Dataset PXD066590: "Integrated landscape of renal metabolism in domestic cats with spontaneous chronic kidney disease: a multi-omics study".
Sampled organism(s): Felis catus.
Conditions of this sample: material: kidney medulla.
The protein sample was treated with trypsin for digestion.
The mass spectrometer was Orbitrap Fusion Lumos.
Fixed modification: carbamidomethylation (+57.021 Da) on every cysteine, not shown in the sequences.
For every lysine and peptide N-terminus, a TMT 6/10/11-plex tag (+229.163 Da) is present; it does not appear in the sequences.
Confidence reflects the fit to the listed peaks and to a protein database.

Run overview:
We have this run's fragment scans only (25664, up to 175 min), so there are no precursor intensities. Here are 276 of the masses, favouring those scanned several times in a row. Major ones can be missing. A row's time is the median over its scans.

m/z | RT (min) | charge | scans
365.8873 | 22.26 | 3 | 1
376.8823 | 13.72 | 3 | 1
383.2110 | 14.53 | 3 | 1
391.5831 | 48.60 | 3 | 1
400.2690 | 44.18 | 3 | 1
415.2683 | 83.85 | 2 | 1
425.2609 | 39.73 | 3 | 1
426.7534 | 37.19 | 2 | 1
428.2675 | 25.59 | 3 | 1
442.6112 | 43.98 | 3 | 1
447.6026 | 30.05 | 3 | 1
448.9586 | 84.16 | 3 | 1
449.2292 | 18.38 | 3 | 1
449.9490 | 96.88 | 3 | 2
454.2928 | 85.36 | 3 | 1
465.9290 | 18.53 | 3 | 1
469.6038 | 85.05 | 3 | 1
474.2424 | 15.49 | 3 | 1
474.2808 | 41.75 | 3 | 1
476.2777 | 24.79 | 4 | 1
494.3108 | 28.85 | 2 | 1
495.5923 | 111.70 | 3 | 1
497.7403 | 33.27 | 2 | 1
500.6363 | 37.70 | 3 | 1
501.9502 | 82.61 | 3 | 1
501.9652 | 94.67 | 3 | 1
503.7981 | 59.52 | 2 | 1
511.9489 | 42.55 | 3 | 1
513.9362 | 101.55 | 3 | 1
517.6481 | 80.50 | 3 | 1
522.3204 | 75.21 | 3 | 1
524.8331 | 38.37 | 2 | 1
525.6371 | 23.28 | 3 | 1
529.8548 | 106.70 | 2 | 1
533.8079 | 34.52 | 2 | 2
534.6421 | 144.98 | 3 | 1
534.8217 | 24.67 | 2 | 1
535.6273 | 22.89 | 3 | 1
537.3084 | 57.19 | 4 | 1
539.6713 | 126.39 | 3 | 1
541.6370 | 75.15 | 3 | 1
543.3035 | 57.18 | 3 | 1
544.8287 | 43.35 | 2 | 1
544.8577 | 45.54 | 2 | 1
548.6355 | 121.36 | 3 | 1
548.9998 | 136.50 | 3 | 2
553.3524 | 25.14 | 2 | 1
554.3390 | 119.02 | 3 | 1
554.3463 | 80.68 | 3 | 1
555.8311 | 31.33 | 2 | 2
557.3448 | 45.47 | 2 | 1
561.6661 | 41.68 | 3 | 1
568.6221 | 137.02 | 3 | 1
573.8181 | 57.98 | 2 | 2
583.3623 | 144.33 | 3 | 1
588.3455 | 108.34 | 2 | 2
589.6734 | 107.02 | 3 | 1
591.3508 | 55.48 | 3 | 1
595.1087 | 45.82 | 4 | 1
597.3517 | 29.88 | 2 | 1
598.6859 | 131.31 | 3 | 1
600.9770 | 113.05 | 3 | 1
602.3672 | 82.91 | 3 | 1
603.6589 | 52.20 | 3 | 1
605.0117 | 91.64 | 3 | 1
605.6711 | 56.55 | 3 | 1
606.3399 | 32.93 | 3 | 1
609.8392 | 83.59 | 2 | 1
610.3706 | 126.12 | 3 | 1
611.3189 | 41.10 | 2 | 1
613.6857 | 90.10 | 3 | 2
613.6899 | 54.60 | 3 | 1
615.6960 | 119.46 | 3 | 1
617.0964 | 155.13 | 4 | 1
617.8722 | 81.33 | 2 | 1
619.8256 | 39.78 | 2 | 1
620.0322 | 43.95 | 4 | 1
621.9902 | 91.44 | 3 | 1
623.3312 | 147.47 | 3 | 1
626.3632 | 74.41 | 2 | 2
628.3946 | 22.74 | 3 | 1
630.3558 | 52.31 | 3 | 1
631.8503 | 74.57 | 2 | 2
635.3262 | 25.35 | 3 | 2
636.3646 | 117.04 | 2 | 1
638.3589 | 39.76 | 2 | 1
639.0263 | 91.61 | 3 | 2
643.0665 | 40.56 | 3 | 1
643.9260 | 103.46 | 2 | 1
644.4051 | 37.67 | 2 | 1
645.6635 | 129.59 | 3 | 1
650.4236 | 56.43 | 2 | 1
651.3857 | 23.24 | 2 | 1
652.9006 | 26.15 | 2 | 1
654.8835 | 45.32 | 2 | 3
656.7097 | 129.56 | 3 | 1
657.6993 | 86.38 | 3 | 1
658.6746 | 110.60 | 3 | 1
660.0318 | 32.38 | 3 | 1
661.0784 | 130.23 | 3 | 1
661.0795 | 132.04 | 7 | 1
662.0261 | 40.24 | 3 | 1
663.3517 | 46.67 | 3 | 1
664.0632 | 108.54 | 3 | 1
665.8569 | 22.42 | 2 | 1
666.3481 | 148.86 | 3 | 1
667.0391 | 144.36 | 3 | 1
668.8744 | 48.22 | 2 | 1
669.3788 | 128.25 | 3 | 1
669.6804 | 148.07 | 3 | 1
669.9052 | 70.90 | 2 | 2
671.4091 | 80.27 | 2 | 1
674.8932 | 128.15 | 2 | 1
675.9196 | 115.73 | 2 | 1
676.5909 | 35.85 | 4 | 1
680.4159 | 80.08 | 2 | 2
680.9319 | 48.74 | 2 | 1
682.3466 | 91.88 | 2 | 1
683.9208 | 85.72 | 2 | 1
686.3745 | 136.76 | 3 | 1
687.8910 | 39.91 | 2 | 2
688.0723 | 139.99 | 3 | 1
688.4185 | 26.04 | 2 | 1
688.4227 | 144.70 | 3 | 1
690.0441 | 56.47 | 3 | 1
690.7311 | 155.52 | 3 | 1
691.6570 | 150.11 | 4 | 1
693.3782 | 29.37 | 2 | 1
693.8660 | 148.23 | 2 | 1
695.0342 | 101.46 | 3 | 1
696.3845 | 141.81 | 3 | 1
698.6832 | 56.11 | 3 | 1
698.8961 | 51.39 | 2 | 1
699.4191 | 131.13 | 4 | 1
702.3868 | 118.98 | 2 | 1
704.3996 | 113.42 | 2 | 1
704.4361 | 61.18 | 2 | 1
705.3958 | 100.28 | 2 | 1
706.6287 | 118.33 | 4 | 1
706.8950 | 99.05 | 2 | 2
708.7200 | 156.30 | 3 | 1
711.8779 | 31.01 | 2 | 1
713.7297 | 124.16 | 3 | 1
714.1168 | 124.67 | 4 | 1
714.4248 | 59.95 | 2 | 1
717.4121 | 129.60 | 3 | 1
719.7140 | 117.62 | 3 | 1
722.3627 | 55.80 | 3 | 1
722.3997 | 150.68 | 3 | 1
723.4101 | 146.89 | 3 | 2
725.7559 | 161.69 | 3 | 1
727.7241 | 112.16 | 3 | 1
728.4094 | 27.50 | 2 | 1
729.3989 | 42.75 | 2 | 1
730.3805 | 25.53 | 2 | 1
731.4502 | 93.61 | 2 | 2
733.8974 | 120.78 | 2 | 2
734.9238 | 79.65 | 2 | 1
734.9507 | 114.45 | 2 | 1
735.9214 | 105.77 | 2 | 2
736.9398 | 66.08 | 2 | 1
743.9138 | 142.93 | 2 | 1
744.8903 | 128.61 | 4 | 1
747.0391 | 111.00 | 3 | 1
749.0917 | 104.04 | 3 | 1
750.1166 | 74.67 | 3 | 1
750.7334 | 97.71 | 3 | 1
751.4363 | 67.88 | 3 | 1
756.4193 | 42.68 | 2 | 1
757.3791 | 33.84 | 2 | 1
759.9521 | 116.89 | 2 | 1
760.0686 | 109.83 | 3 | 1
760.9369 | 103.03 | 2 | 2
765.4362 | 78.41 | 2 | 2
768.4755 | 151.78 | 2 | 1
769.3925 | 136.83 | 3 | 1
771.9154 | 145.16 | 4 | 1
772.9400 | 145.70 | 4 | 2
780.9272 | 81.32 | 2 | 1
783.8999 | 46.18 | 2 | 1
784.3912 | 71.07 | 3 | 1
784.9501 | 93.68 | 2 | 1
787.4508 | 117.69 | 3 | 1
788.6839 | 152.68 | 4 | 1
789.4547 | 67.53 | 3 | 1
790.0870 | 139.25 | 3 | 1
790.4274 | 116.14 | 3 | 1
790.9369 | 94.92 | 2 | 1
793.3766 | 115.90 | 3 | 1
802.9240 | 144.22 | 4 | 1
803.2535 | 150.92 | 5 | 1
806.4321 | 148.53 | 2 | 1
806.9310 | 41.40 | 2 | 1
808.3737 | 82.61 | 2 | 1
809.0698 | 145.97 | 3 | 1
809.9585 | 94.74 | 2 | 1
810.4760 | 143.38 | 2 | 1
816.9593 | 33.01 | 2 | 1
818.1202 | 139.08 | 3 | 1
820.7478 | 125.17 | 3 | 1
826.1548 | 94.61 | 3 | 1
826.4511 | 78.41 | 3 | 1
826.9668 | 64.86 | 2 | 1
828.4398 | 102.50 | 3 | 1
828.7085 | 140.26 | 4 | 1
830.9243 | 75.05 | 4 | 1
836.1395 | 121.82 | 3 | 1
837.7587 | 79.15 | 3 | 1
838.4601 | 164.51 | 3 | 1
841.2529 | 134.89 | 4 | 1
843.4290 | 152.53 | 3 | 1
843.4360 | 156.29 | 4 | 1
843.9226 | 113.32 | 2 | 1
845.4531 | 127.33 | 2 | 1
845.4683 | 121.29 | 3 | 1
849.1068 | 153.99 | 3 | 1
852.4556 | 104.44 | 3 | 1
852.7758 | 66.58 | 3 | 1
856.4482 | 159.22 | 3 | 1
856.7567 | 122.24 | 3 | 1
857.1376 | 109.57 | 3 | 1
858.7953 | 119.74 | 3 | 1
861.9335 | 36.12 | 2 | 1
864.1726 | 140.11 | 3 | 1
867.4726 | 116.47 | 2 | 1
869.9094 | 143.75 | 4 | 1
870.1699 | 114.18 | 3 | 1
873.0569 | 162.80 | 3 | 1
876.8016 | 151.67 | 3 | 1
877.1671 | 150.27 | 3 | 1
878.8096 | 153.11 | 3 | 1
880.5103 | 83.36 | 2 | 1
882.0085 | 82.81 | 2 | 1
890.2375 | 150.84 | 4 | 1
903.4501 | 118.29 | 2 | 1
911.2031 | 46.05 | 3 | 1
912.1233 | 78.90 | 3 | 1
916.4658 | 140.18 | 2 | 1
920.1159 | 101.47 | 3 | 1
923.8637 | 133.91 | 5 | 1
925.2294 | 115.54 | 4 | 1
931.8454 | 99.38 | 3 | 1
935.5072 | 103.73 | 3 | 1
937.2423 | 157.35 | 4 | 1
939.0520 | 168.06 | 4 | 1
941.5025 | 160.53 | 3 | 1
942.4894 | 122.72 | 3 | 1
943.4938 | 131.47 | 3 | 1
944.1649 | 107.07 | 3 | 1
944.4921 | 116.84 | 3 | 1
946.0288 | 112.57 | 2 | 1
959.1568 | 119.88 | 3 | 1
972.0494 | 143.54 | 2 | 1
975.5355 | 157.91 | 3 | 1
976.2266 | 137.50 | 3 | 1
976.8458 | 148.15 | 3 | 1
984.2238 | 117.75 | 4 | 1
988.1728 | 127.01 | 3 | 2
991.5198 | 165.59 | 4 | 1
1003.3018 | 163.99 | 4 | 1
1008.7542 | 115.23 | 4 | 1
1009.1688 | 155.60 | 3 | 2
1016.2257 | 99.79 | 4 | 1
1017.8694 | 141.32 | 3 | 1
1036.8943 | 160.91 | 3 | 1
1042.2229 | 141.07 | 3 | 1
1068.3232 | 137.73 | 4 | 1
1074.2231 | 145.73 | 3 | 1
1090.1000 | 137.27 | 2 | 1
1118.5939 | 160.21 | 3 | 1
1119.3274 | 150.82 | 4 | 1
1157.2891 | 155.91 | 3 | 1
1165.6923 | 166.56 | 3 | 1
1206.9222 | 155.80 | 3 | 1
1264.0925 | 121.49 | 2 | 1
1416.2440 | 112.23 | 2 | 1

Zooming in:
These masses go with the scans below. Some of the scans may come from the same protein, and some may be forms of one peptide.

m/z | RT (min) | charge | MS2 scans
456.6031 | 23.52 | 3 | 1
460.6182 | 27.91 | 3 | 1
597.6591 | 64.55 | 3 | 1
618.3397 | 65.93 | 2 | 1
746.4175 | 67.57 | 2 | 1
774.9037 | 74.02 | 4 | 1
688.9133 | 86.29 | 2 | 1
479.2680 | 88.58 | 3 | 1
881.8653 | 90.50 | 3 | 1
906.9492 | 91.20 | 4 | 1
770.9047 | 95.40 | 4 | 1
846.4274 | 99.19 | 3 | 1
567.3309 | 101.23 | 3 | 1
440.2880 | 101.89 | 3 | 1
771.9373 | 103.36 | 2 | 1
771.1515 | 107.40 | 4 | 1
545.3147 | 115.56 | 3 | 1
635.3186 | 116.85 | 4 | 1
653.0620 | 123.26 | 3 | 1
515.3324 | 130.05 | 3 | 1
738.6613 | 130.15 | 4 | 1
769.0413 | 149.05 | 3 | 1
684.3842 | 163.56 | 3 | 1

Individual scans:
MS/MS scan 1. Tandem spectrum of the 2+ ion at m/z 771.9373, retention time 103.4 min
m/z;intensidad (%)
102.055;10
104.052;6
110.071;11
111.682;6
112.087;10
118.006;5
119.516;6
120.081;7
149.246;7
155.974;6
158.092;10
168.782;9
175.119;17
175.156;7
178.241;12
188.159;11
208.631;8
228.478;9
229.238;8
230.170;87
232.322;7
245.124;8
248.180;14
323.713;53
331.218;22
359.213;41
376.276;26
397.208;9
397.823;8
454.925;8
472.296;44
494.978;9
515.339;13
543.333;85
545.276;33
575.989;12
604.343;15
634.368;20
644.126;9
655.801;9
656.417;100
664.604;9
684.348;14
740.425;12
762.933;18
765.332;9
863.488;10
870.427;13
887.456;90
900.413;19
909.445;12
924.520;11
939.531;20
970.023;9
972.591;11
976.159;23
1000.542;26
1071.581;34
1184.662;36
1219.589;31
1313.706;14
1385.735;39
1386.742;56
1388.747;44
Best candidate: ELALPGELTQSR (0.99)
From: VPS26, retromer complex component A (VPS26A, A0ABI7Y685)
Ion assignments: 656.417 -> b4; 887.456 -> y8; 230.170 -> intact tag; 543.333 -> b3; 472.296 -> b2; 359.213 -> b1; 1184.662 -> y11; 1071.581 -> y10; 1000.542 -> y9; 331.218 -> a1; 939.531 -> b7; 762.933 -> parent-18(2+); 175.119 -> y1; 604.343 -> y5; 870.427 -> y8-17; 515.339 -> a3; 102.055 -> imm E; 158.092 -> y1-17; 112.087 -> imm R-17; 397.208 -> internal LPGE; 245.124 -> y2-17

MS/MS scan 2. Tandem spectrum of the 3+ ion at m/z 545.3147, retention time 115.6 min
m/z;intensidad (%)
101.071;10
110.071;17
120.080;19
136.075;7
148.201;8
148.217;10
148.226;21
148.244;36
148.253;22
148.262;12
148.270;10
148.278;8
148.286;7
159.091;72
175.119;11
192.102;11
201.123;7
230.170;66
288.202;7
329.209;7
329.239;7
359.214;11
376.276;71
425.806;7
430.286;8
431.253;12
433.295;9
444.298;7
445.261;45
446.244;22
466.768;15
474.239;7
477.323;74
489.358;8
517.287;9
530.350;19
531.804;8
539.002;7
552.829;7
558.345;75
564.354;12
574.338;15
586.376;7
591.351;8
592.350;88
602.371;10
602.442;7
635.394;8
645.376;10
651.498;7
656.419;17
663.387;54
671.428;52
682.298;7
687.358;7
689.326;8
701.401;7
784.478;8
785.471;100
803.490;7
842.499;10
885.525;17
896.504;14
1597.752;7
Best candidate: SQLLNWADTK (0.99)
From: Endoglin (ENG, A0ABI8ALR9)
Ion assignments: 785.471 -> b5; 592.350 -> y3; 558.345 -> b3; 477.323 -> y2; 159.091 -> imm W; 376.276 -> y1; 230.170 -> intact tag; 663.387 -> y4; 671.428 -> b4; 445.261 -> b2; 530.350 -> a3; 574.338 -> y3-18; 645.376 -> y4-18; 101.071 -> imm Q

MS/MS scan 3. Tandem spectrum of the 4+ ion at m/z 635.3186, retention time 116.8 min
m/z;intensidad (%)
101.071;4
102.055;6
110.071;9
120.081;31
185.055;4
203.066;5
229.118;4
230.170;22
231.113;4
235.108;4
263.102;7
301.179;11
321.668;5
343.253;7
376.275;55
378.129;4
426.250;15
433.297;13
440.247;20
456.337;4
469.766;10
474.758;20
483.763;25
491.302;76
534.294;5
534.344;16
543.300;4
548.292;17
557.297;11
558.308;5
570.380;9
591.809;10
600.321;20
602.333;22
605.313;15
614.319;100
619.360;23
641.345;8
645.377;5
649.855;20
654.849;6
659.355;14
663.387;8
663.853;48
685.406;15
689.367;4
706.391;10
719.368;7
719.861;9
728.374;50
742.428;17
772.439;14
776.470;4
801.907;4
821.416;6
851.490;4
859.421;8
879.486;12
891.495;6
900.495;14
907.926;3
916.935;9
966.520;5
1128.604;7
Best candidate: IINN[+0.9840]GHSFNVEFDDSQDK (0.98)
From: Carbonic anhydrase (CA2, A0ABI7XXV4)
Ion assignments: 614.319 -> b9(2+); 491.302 -> y2; 376.275 -> y1; 728.374 -> b11(2+); 663.853 -> b10(2+); 120.081 -> imm F; 483.763 -> b7(2+); 619.360 -> y3; 230.170 -> intact tag; 602.333 -> y3-17; 474.758 -> b7-18(2+); 440.247 -> b6(2+); 742.428 -> b5; 548.292 -> b8-18(2+); 605.313 -> b9-18(2+); 685.406 -> b4; 879.486 -> b6; 557.297 -> b8(2+); 301.179 -> y3-18(2+); 706.391 -> y4; 110.071 -> imm H; 570.380 -> b3; 916.935 -> b14(2+); 719.861 -> b11-17(2+); 859.421 -> b13(2+); 719.368 -> b11-18(2+); 343.253 -> b1; 263.102 -> internal FD; 821.416 -> y5; 102.055 -> imm E; 654.849 -> b10-18(2+); 203.066 -> internal DS; 966.520 -> b7; 185.055 -> internal DS-18; 235.108 -> internal SF; 456.337 -> b2; 378.129 -> internal FDD; 229.118 -> internal VE; 801.907 -> b12(2+); 101.071 -> imm Q; 689.367 -> y4-17; 851.490 -> a6; 907.926 -> b14-18(2+)

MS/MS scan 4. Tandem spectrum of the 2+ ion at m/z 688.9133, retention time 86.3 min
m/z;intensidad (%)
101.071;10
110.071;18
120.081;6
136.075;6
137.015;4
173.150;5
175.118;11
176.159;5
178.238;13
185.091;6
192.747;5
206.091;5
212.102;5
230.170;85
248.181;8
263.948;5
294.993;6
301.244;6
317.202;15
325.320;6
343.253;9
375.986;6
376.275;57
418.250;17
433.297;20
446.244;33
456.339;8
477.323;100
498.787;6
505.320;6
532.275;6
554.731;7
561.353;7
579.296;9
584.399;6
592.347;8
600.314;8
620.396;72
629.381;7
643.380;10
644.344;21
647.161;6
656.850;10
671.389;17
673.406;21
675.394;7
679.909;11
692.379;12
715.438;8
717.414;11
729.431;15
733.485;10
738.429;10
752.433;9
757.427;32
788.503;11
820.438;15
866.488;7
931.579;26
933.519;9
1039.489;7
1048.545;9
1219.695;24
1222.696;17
Best candidate: SEPTIPFK (0.95)
From: Glutamate--tRNA ligase (EPRS1, A0ABI7W2Q3)
Ion assignments: 230.170 -> intact tag; 620.396 -> y3; 376.275 -> y1; 446.244 -> b2; 757.427 -> b5; 931.579 -> y6; 644.344 -> b4; 418.250 -> a2; 729.431 -> a5; 317.202 -> b1; 679.909 -> parent-18(2+); 733.485 -> y4; 120.081 -> imm F

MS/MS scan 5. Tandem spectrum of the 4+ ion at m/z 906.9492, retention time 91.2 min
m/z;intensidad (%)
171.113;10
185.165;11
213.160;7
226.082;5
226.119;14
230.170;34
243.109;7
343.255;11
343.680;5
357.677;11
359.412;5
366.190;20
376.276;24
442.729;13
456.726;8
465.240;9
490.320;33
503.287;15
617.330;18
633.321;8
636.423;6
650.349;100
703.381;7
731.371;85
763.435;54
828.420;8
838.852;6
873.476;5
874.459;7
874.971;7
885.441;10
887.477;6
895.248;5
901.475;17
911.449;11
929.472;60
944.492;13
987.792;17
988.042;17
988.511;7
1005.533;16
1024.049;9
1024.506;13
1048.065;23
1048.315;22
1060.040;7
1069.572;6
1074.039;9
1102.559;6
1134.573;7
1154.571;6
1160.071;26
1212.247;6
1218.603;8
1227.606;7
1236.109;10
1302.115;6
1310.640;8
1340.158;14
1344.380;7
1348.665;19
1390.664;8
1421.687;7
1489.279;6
Best candidate: LCNNPTPQFGGKDCVGDATENQICNK (0.99)
From: Thrombospondin 1 (THBS1, A0ABI7YQD1)
Ion assignments: 650.349 -> y3; 731.371 -> b4; 929.472 -> b6; 763.435 -> y4; 230.170 -> intact tag; 490.320 -> y2; 1160.071 -> b17(2+); 376.276 -> y1; 1348.665 -> y20(2+); 617.330 -> b3; 901.475 -> a6; 1005.533 -> y6; 503.287 -> b2; 226.119 -> internal PQ; 1340.158 -> y20-17(2+); 944.492 -> b13(2+); 1024.506 -> b14(2+); 343.255 -> b1; 911.449 -> b6-18; 1236.109 -> y18(2+); 1074.039 -> b15(2+); 828.420 -> b5; 1390.664 -> y21-17(2+); 1218.603 -> y8-17; 633.321 -> y3-17; 1310.640 -> b20(2+); 243.109 -> internal NQ; 874.459 -> y5-17; 1134.573 -> y7; 1227.606 -> y18-17(2+); 1421.687 -> y10; 703.381 -> a4; 988.511 -> y6-17; 1102.559 -> b16(2+); 1154.571 -> b8; 1302.115 -> b20-17(2+)

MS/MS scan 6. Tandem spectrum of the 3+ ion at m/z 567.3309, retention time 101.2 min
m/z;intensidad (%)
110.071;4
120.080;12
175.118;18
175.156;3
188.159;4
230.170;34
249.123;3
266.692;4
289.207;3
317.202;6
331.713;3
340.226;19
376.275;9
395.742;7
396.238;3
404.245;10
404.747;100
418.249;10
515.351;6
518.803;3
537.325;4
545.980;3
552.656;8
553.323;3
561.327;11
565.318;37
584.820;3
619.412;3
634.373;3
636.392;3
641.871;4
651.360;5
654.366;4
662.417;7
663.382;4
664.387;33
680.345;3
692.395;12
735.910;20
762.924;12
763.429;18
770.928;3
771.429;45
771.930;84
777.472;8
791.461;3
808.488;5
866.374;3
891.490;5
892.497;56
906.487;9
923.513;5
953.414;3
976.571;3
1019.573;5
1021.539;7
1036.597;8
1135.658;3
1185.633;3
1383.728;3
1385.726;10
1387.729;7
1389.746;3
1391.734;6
Best candidate: STFVLDEFKR (0.99)
From: Elongation factor 1-gamma (A0ABI8ARM0)
Ion assignments: 404.747 -> y4(2+); 892.497 -> b6; 565.318 -> b3; 230.170 -> intact tag; 664.387 -> b4; 340.226 -> y3(2+); 175.118 -> y1; 763.429 -> b9(2+); 692.395 -> y9(2+); 120.080 -> imm F; 561.327 -> parent-18(3+); 418.249 -> b2; 906.487 -> y5-17; 777.472 -> b5; 1036.597 -> y6; 662.417 -> y3-17; 1021.539 -> b7; 395.742 -> y4-18(2+); 515.351 -> y2-17; 317.202 -> b1; 923.513 -> y5; 1019.573 -> y6-17; 808.488 -> y4; 266.692 -> y2(2+); 641.871 -> y8(2+); 537.325 -> a3; 791.461 -> y4-17; 249.123 -> internal TF; 289.207 -> a1; 1135.658 -> y7; 636.392 -> a4; 331.713 -> y3-17(2+); 396.238 -> y4-17(2+); 518.803 -> y6(2+); 634.373 -> internal EFK

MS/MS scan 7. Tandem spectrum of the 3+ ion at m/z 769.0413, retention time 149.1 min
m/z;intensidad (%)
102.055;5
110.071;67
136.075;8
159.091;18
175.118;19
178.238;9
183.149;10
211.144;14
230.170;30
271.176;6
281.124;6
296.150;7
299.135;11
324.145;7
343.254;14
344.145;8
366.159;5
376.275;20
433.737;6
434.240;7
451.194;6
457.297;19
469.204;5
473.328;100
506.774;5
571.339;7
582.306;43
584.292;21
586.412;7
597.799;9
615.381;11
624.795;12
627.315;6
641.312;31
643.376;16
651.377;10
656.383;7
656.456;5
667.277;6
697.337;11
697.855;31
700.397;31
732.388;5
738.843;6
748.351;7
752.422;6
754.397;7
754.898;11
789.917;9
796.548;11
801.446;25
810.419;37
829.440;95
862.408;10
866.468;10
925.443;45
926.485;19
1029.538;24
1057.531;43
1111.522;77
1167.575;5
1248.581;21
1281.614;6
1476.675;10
Best candidate: LNWGEPMHWDLDMYIR (0.99)
From: Complex I-ASHI (NMRK1, A0ABI7YWV1)
Ion assignments: 829.440 -> b5; 1111.522 -> y8; 110.071 -> imm H; 925.443 -> y7; 1057.531 -> b7; 582.306 -> y4; 810.419 -> y6; 700.397 -> b4; 230.170 -> intact tag; 801.446 -> a5; 1029.538 -> a7; 1248.581 -> y9; 175.118 -> y1; 926.485 -> b6; 457.297 -> b2; 159.091 -> imm W; 643.376 -> b3; 343.254 -> b1; 624.795 -> y9(2+); 697.337 -> y5; 615.381 -> a3; 862.408 -> b12(2+); 1476.675 -> y11; 597.799 -> b8(2+); 344.145 -> internal DLD; 136.075 -> imm Y; 324.145 -> internal HW; 748.351 -> b10(2+); 434.240 -> y3-17; 296.150 -> internal HW-28; 271.176 -> y2-17; 738.843 -> y11(2+); 366.159 -> internal PMH; 102.055 -> imm E

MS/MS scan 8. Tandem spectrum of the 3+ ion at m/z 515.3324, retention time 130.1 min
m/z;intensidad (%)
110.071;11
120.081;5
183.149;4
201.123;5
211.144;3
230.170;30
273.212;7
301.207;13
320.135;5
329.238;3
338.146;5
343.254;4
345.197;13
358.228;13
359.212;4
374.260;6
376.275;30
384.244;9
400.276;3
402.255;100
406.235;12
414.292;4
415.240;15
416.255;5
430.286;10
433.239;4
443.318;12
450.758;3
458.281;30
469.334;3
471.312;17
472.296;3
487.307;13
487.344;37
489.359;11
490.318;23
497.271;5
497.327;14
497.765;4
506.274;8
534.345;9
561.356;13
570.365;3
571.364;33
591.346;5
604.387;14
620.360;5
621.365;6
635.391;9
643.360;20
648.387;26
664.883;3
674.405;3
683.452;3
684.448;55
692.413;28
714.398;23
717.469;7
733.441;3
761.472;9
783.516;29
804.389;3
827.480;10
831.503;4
Best candidate: EVLLVLSANK (0.99)
From: Endoglin (ENG, A0ABI8ALR9)
Ion assignments: 684.448 -> b4; 571.364 -> b3; 458.281 -> b2; 230.170 -> intact tag; 376.275 -> y1; 783.516 -> b5; 648.387 -> y4; 490.318 -> y2; 561.356 -> y3; 430.286 -> a2; 761.472 -> y5; 359.212 -> b1

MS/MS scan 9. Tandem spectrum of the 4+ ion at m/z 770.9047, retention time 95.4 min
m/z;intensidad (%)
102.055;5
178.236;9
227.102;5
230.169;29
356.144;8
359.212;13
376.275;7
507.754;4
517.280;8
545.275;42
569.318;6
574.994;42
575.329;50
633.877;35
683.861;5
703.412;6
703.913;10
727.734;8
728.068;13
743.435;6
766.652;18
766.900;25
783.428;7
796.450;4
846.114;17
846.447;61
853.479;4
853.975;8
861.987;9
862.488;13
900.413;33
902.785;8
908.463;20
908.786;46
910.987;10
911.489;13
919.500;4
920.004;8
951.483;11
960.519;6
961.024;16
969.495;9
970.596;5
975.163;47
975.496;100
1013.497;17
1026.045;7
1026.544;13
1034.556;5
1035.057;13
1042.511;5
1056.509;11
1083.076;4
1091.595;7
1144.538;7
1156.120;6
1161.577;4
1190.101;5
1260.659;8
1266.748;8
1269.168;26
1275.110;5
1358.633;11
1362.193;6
Best candidate: EGEPEELMVDNWRPAQPLNNRK (0.99)
From: Carbonic anhydrase (CA2, A0ABI7XXV4)
Ion assignments: 575.329 -> y12(3+) isotope; 545.275 -> b3; 574.994 -> y12(3+); 633.877 -> y9(2+); 900.413 -> b6; 230.169 -> intact tag; 766.900 -> parent-17(4+) isotope; 766.652 -> parent-17(4+); 1013.497 -> b7; 846.114 -> y19(3+); 911.489 -> y13-17(2+) isotope; 862.488 -> y12(2+) isotope; 1026.544 -> y15-17(2+) isotope; 359.212 -> b1; 728.068 -> y16(3+) isotope; 1358.633 -> b10; 910.987 -> y13-17(2+); 861.987 -> y12(2+); 356.144 -> internal EPE; 727.734 -> y16(3+); 920.004 -> y13(2+) isotope; 853.975 -> y12-17(2+) isotope; 517.280 -> a3; 1266.748 -> y9; 376.275 -> y1; 1026.045 -> y15-17(2+); 1144.538 -> b8; 743.435 -> y4-17; 703.412 -> y10-17(2+); 960.519 -> y14-17(2+); 970.596 -> y6; 102.055 -> imm E; 1034.556 -> y15(2+); 1275.110 -> b20(2+); 796.450 -> y11-17(2+); 853.479 -> y12-17(2+); 919.500 -> y13(2+)

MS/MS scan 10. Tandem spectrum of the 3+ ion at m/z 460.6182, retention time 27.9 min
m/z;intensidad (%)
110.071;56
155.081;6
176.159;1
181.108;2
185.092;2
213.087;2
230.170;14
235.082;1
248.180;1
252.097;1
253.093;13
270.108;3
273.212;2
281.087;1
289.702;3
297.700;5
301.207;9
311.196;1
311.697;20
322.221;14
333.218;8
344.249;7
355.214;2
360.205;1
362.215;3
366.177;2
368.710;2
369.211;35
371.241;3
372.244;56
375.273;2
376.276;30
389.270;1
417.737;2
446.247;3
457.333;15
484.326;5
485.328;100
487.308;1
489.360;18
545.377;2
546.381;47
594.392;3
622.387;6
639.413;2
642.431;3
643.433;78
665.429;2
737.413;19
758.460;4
Best candidate: AAIHDPGLK (0.99)
From: Carbonic anhydrase (CA2, A0ABI7XXV4)
Ion assignments: 485.328 -> b3; 643.433 -> y4; 110.071 -> imm H; 372.244 -> b2; 546.381 -> y3; 369.211 -> b5(2+); 376.276 -> y1; 311.697 -> b4(2+); 737.413 -> b5; 489.360 -> y2; 457.333 -> a3; 322.221 -> y4(2+); 230.170 -> intact tag; 253.093 -> internal HD; 301.207 -> b1; 344.249 -> a2; 622.387 -> b4; 155.081 -> internal PG; 758.460 -> y5; 594.392 -> a4; 270.108 -> internal DPG; 446.247 -> b7(2+); 185.092 -> internal DP-28; 273.212 -> a1; 213.087 -> internal DP; 417.737 -> b6(2+); 366.177 -> internal IHD; 360.205 -> b5-18(2+)

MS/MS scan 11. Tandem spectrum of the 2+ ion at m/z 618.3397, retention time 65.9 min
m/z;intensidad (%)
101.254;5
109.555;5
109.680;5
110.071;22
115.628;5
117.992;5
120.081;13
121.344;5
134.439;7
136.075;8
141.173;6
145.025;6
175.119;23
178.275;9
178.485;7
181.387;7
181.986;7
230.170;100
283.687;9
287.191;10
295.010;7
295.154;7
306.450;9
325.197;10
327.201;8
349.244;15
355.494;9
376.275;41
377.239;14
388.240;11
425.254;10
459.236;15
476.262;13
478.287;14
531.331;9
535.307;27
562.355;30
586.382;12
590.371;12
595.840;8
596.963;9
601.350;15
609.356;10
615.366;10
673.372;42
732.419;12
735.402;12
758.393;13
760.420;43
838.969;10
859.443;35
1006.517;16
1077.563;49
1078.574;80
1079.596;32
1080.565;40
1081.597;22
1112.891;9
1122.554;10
Best candidate: FTGPQPFGR (0.99)
From: Thrombospondin 1 (THBS1, A0ABI7YQD1)
Ion assignments: 230.170 -> intact tag; 760.420 -> b5; 859.443 -> y8; 535.307 -> b3; 175.119 -> y1; 349.244 -> a1; 459.236 -> y4-17; 377.239 -> b1; 478.287 -> b2; 758.393 -> y7; 476.262 -> y4; 120.081 -> imm F; 732.419 -> a5

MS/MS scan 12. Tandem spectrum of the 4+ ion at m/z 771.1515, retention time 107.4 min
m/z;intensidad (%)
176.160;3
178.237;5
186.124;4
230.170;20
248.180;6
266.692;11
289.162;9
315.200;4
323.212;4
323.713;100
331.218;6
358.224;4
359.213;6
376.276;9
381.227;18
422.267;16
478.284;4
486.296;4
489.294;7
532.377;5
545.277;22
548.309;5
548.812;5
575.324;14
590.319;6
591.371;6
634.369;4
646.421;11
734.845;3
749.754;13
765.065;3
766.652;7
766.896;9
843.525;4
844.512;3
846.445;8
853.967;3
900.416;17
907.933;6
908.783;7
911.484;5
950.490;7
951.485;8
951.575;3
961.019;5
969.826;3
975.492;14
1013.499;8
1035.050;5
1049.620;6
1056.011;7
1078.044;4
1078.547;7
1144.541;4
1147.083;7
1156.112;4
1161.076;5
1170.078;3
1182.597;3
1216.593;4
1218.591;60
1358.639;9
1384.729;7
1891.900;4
Compared with scan 9, this peptide measures about 0.99 Da heavier. Recurring here: that scan's b1, b3, b6, b7, b8, b10 and y1. Shifted by that mass, divided by the ion's charge: that scan's y9(2+) to 634.369, y12(3+) to 575.324, y15(2+) to 1035.050, y19(3+) to 846.445.
Best candidate: EGEPEELMVDNWRPAQPLN[+0.9840]NRK (0.98)
From: Carbonic anhydrase (CA2, A0ABI7XXV4)
Ion assignments: 323.713 -> y3(2+); 1218.591 -> b19(2+); 545.277 -> b3; 230.170 -> intact tag; 381.227 -> y4(2+); 900.416 -> b6; 575.324 -> y12(3+); 266.692 -> y2(2+); 646.421 -> y3; 376.276 -> y1; 1358.639 -> b10; 766.896 -> parent-17(4+); 1013.499 -> b7; 846.445 -> y19(3+); 766.652 -> parent-18(4+); 1056.011 -> b16(2+); 359.213 -> b1; 907.933 -> b13(2+); 331.218 -> a1; 911.484 -> y13-17(2+); 532.377 -> y2; 961.019 -> y14-17(2+); 1161.076 -> b18(2+); 1035.050 -> y15(2+); 315.200 -> y3-17(2+); 1144.541 -> b8; 634.369 -> y9(2+); 1156.112 -> y17(2+); 486.296 -> y6(2+); 853.967 -> y12-17(2+)

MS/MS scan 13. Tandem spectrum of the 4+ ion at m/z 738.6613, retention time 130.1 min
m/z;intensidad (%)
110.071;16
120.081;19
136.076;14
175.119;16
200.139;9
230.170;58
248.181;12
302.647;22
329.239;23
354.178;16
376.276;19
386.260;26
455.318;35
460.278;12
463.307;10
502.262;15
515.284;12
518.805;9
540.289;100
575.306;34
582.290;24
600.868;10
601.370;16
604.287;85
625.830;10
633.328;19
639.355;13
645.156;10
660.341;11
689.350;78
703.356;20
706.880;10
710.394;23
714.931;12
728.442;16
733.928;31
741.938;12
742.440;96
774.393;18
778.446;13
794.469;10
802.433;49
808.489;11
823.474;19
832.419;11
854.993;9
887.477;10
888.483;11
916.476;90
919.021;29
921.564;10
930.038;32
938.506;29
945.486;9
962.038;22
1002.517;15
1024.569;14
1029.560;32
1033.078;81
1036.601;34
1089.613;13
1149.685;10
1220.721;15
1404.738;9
Best candidate: VMDNLNLPKPQQIDIAVPANM[+15.9949]R (0.99)
From: Metallo-beta-lactamase domain-containing protein (ETHE1, A0ABI7Z1N7)
Ion assignments: 540.289 -> y5-64; 742.440 -> b9(2+); 916.476 -> b6; 604.287 -> y5; 1033.078 -> b14(2+); 689.350 -> b4; 230.170 -> intact tag; 802.433 -> b5; 455.318 -> internal PK; 575.306 -> b3; 930.038 -> y15-64(2+); 1029.560 -> b7; 733.928 -> b9-17(2+); 919.021 -> b12(2+); 938.506 -> y9-64; 582.290 -> internal PQQID; 329.239 -> b1; 710.394 -> y7-64; 962.038 -> y15(2+); 302.647 -> y5(2+); 703.356 -> y6; 823.474 -> y8-64; 774.393 -> y7; 175.119 -> y1; 354.178 -> internal PQQ; 1024.569 -> b14-17(2+); 1089.613 -> b15(2+); 639.355 -> y6-64; 460.278 -> b2; 888.483 -> a6; 808.489 -> internal PKPQQ; 887.477 -> y8; 854.993 -> b11(2+)

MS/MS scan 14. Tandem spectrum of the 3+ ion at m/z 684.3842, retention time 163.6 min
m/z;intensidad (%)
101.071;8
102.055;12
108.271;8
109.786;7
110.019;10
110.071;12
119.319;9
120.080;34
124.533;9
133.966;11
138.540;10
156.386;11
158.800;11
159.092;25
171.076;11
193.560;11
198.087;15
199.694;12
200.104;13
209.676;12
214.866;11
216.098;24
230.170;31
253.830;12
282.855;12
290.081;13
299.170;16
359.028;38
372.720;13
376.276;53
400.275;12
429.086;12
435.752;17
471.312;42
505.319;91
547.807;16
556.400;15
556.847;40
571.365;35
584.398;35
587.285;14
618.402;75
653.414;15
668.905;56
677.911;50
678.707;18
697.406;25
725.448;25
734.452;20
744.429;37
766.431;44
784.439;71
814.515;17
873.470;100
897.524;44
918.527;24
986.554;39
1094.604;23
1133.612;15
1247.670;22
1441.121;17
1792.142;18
Best candidate: AVALCELFNWLEK (0.99)
From: X-prolyl aminopeptidase 1 (XPNPEP1, A0ABI7W044)
Ion assignments: 873.470 -> b6; 505.319 -> y2; 618.402 -> y3; 376.276 -> y1; 471.312 -> b3; 986.554 -> b7; 744.429 -> b5; 584.398 -> b4; 120.080 -> imm F; 230.170 -> intact tag; 159.092 -> imm W; 918.527 -> y5; 1247.670 -> b9; 678.707 -> parent-17(3+); 556.400 -> a4; 400.275 -> b2; 102.055 -> imm E

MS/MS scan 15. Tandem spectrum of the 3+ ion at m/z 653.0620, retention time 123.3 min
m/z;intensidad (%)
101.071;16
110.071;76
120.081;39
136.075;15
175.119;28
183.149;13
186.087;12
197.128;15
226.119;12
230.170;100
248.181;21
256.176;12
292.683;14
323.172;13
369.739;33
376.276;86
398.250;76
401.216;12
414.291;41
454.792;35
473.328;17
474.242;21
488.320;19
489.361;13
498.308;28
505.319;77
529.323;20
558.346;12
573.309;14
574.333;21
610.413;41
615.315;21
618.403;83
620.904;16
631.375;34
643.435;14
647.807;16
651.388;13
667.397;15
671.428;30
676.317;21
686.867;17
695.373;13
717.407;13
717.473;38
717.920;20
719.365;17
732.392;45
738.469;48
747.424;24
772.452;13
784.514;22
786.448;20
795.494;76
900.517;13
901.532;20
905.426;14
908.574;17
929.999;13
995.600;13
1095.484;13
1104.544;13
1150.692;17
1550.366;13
Best candidate: ALPVQGLSSSAVLEK (0.99)
From: sphinganine-1-phosphate aldolase (SGPL1, A0ABI7XME8)
Ion assignments: 230.170 -> intact tag; 376.276 -> y1; 618.403 -> y3; 505.319 -> y2; 795.494 -> b6; 738.469 -> b5; 610.413 -> b4; 414.291 -> b2; 717.473 -> y4; 908.574 -> b7; 101.071 -> imm Q; 995.600 -> b8; 772.452 -> y13(2+)

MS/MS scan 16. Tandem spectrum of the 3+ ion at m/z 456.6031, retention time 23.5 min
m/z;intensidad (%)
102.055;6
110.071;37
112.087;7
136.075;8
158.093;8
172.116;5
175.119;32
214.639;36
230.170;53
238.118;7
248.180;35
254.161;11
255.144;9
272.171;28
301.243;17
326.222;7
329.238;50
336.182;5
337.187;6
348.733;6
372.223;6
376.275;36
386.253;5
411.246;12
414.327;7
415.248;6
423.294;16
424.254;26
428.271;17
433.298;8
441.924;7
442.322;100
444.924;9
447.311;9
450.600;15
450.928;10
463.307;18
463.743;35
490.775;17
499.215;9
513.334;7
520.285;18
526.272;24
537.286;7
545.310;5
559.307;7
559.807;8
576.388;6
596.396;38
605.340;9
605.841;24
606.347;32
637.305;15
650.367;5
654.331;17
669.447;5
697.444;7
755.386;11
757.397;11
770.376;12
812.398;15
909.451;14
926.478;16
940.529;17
Best candidate: VLPGTQDRPR (0.99)
From: Endoglin (ENG, A0ABI8ALR9)
Ion assignments: 442.322 -> b2; 230.170 -> intact tag; 329.238 -> b1; 596.396 -> b4; 214.639 -> y3(2+); 463.743 -> y8(2+); 175.119 -> y1; 272.171 -> y2; 526.272 -> y4-17; 520.285 -> y9(2+); 301.243 -> a1; 428.271 -> y3; 940.529 -> b7; 654.331 -> y5-17; 926.478 -> y8; 812.398 -> y7-17; 450.600 -> parent-18(3+); 909.451 -> y8-17; 411.246 -> y3-17; 254.161 -> y2-18; 450.928 -> parent-17(3+); 255.144 -> y2-17; 499.215 -> internal PGTQD; 158.093 -> y1-17; 112.087 -> imm R-17; 697.444 -> b5; 414.327 -> a2; 336.182 -> y5(2+); 669.447 -> a5

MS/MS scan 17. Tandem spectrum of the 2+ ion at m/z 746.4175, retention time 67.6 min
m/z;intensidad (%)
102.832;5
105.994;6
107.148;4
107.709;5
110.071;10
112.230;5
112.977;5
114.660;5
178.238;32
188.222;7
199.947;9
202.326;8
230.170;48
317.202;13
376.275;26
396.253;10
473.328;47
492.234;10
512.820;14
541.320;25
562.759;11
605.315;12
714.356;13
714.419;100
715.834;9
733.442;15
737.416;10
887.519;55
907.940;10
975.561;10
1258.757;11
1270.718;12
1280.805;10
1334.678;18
Best candidate: DM[+15.9949]LPGPYPK (0.99)
From: Complex I-ASHI (NMRK1, A0ABI7YWV1)
Ion assignments: 714.419 -> parent-64(2+); 887.519 -> y6; 230.170 -> intact tag; 473.328 -> y2; 376.275 -> y1; 541.320 -> b3-64; 733.442 -> y4; 317.202 -> a1; 605.315 -> b3; 737.416 -> parent-18(2+); 492.234 -> b2

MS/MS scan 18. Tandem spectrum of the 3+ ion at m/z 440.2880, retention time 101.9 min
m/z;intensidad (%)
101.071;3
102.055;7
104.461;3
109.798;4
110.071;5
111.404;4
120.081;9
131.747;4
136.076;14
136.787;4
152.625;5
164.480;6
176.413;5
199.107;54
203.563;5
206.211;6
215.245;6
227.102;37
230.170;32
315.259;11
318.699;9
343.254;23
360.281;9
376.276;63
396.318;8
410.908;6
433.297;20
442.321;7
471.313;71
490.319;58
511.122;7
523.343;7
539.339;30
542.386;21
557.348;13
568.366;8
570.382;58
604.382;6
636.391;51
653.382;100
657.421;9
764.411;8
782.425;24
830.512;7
Best candidate: IQVLPYK (0.95)
From: X-prolyl aminopeptidase 1 (XPNPEP1, A0ABI7W044)
Ion assignments: 471.313 -> b2; 376.276 -> y1; 570.382 -> b3; 636.391 -> y3; 230.170 -> intact tag; 539.339 -> y2; 343.254 -> b1; 542.386 -> a3; 136.076 -> imm Y; 315.259 -> a1; 318.699 -> y3(2+); 101.071 -> imm Q

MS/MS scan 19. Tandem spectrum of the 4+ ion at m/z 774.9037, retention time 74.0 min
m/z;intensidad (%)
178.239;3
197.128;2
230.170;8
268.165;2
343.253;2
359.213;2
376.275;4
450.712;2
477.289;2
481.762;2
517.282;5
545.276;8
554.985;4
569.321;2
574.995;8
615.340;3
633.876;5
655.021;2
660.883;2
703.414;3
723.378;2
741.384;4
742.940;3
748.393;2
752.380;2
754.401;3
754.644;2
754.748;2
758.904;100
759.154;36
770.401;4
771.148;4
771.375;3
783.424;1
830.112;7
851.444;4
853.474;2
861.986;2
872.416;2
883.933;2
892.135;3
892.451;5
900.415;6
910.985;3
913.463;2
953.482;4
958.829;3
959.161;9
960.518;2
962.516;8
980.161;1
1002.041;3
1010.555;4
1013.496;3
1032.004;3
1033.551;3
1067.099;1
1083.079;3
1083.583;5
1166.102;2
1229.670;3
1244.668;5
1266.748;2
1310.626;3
Compared with scan 9, the neutral mass is about 16.00 Da heavier. The peaks in common include scan 9's b3, b6, b7, y1, y9, y9(2+), y12(2+) and y12(3+). Shifted by that mass, divided by the ion's charge: that scan's y19(3+) to 851.444.
Best candidate: EGEPEELM[+15.9949]VDNWRPAQPLNNRK (0.90)
From: Carbonic anhydrase (CA2, A0ABI7XXV4)
Ion assignments: 758.904 -> parent-64(4+); 759.154 -> parent-64(4+) isotope; 574.995 -> y12(3+); 230.170 -> intact tag; 545.276 -> b3; 900.415 -> b6; 633.876 -> y9(2+); 517.282 -> a3; 376.275 -> y1; 770.401 -> parent-18(4+); 851.444 -> y19(3+); 1013.496 -> b7; 1033.551 -> y15-18(2+); 771.375 -> b5; 1310.626 -> b10-64; 910.985 -> y13-17(2+); 703.414 -> y10-17(2+); 853.474 -> y12-17(2+); 960.518 -> y14-17(2+); 861.986 -> y12(2+); 477.289 -> y6-17(2+); 359.213 -> b1; 913.463 -> y21(3+); 872.416 -> a6; 1266.748 -> y9

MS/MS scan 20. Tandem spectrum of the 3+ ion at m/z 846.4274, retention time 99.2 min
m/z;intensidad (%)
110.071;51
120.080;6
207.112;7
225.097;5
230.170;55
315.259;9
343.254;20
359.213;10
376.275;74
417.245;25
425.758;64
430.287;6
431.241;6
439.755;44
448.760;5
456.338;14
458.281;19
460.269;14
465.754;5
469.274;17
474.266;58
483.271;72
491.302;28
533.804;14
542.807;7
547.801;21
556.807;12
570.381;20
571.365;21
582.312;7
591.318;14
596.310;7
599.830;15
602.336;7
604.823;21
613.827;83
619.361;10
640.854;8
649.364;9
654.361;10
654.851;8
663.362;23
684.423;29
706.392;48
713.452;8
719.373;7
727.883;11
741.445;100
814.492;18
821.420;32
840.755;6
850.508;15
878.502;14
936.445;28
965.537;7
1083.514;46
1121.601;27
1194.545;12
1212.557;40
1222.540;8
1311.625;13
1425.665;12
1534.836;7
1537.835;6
Compared with scan 3, the neutral mass is about 0.98 Da lighter. Recurring here: scan 3's b1, b2, b3, y1, y2, y3, y4 and y5. Shifted by that mass, divided by the ion's charge: that scan's b4 to 684.423, b5 to 741.445, b6 to 878.502, b6(2+) to 439.755, b7 to 965.537.
Best candidate: IINNGHSFNVEFDDSQDK (0.99)
From: Carbonic anhydrase (CA2, A0ABI7XXV4)
Ion assignments: 741.445 -> b5; 613.827 -> b9(2+); 376.275 -> y1; 483.271 -> b7(2+); 474.266 -> b7-18(2+); 230.170 -> intact tag; 110.071 -> imm H; 706.392 -> y4; 1083.514 -> y7; 439.755 -> b6(2+); 1212.557 -> y8; 821.420 -> y5; 684.423 -> b4; 491.302 -> y2; 936.445 -> y6; 663.362 -> b10(2+); 604.823 -> b9-18(2+); 547.801 -> b8-18(2+); 570.381 -> b3; 343.254 -> b1; 850.508 -> a6; 878.502 -> b6; 456.338 -> b2; 1311.625 -> y9; 1194.545 -> y8-18; 556.807 -> b8(2+); 1425.665 -> y10; 727.883 -> b11(2+); 654.361 -> b10-18(2+); 619.361 -> y3; 315.259 -> a1; 713.452 -> a5; 654.851 -> b10-17(2+); 965.537 -> b7; 602.336 -> y3-17; 719.373 -> b11-17(2+); 120.080 -> imm F; 840.755 -> parent-17(3+); 431.241 -> b6-17(2+); 225.097 -> internal HS

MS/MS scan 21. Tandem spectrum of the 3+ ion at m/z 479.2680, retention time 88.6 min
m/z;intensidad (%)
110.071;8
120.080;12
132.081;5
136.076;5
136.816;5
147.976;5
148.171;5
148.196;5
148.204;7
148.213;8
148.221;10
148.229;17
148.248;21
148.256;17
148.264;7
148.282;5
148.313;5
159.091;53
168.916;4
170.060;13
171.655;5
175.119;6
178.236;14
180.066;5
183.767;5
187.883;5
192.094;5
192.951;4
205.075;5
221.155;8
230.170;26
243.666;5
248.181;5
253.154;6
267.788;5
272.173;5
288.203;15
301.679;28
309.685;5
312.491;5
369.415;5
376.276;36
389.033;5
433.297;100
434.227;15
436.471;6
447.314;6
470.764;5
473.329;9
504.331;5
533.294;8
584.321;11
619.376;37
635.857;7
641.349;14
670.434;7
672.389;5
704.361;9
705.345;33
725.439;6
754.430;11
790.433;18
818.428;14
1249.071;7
Best candidate: no peptide assigned

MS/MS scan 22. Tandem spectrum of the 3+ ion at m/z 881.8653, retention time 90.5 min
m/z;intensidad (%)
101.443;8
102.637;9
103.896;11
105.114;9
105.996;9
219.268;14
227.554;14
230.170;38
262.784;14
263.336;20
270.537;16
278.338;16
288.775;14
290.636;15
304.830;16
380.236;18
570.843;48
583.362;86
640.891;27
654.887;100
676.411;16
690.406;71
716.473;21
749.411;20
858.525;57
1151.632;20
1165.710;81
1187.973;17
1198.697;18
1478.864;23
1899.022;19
Best candidate: EKPQAAGPAAVPPLPAGSGLK (0.90)
From: Craniofacial development protein 1 (CFDP1, A0ABI7VZS2)
Ion assignments: 654.887 -> b9(2+); 583.362 -> y10(2+); 1165.710 -> y10; 690.406 -> b10(2+); 858.525 -> y7; 570.843 -> b7(2+); 230.170 -> intact tag; 1478.864 -> b11; 716.473 -> b2

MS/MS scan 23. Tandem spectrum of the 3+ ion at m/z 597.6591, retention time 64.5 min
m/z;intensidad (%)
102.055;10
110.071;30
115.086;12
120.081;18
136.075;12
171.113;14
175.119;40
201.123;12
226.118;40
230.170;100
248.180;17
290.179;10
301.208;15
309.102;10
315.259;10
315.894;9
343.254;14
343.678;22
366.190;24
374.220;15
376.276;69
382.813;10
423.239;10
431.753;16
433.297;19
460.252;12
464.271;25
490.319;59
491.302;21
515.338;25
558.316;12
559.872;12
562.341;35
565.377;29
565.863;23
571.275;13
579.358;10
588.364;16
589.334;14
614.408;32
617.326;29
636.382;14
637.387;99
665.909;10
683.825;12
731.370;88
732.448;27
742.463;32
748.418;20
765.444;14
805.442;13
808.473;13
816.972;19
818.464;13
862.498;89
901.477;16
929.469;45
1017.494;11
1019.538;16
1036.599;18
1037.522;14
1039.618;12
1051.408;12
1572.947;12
Compared with scan 5, this peptide measures about 1833.81 Da lighter. Recurring here: scan 5's b1, b3, b4, b6 and y1. Moved by the same mass, divided by the ion's charge: scan 5's y20(2+) to 431.753 (y6(2+) here).
Best candidate: LCNNPTPQFGGK (0.99)
From: Thrombospondin 1 (THBS1, A0ABI7YQD1)
Ion assignments: 230.170 -> intact tag; 637.387 -> y4; 862.498 -> y6; 731.370 -> b4; 376.276 -> y1; 490.319 -> y3; 929.469 -> b6; 617.326 -> b3; 748.418 -> y5-17; 433.297 -> y2; 120.081 -> imm F; 431.753 -> y6(2+); 901.477 -> a6; 343.254 -> b1; 589.334 -> a3; 765.444 -> y5; 315.259 -> a1; 423.239 -> y6-17(2+)

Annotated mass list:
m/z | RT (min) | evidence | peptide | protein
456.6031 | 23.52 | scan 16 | VLPGTQDRPR | ENG
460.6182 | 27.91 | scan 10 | AAIHDPGLK | CA2
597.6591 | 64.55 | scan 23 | LCNNPTPQFGGK | THBS1
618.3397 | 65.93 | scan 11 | FTGPQPFGR | THBS1
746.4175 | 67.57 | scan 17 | DM[+15.9949]LPGPYPK | NMRK1
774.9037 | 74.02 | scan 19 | EGEPEELM[+15.9949]VDNWRPAQPLNNRK | CA2
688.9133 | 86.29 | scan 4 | SEPTIPFK | EPRS1
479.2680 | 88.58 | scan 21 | not assigned | -
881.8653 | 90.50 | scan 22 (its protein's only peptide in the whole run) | EKPQAAGPAAVPPLPAGSGLK | CFDP1 (rests on one peptide)
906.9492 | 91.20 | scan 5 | LCNNPTPQFGGKDCVGDATENQICNK | THBS1
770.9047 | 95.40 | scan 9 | EGEPEELMVDNWRPAQPLNNRK | CA2
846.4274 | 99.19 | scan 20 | IINNGHSFNVEFDDSQDK | CA2
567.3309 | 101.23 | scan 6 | STFVLDEFKR | Elongation factor 1-gamma (A0ABI8ARM0)
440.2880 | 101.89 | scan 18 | IQVLPYK | XPNPEP1
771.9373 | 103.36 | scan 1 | ELALPGELTQSR | VPS26A
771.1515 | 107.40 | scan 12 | EGEPEELMVDNWRPAQPLN[+0.9840]NRK | CA2
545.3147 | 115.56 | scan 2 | SQLLNWADTK | ENG
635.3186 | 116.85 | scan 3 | IINN[+0.9840]GHSFNVEFDDSQDK | CA2
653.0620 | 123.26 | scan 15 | ALPVQGLSSSAVLEK | SGPL1
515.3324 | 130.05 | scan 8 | EVLLVLSANK | ENG
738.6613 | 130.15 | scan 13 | VMDNLNLPKPQQIDIAVPANM[+15.9949]R | ETHE1
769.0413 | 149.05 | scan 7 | LNWGEPMHWDLDMYIR | NMRK1
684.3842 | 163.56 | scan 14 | AVALCELFNWLEK | XPNPEP1

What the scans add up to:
- Scans 2, 8 and 16: 3 peptides of Endoglin (ENG, A0ABI8ALR9). These scans cover residues 318-327, 369-378 and 448-457 of its 878 residues.
- Scans 3, 9, 10, 12, 19 and 20: 3 peptides of Carbonic anhydrase (CA2, A0ABI7XXV4). These scans cover residues 37-45, 59-76 and 233-254 of its 260 residues.
- Scans 5, 11 and 23: 3 peptides of Thrombospondin 1 (THBS1, A0ABI7YQD1). These scans cover residues 518-543 and 624-632 of its 1170 residues.
- Scans 7 and 17: 2 peptides of Complex I-ASHI (NMRK1, A0ABI7YWV1). These scans cover residues 80-88 and 144-159 of its 231 residues.
- Scans 14 and 18: 2 peptides of X-prolyl aminopeptidase 1 (XPNPEP1, A0ABI7W044). These scans cover residues 311-317 and 386-398 of its 671 residues.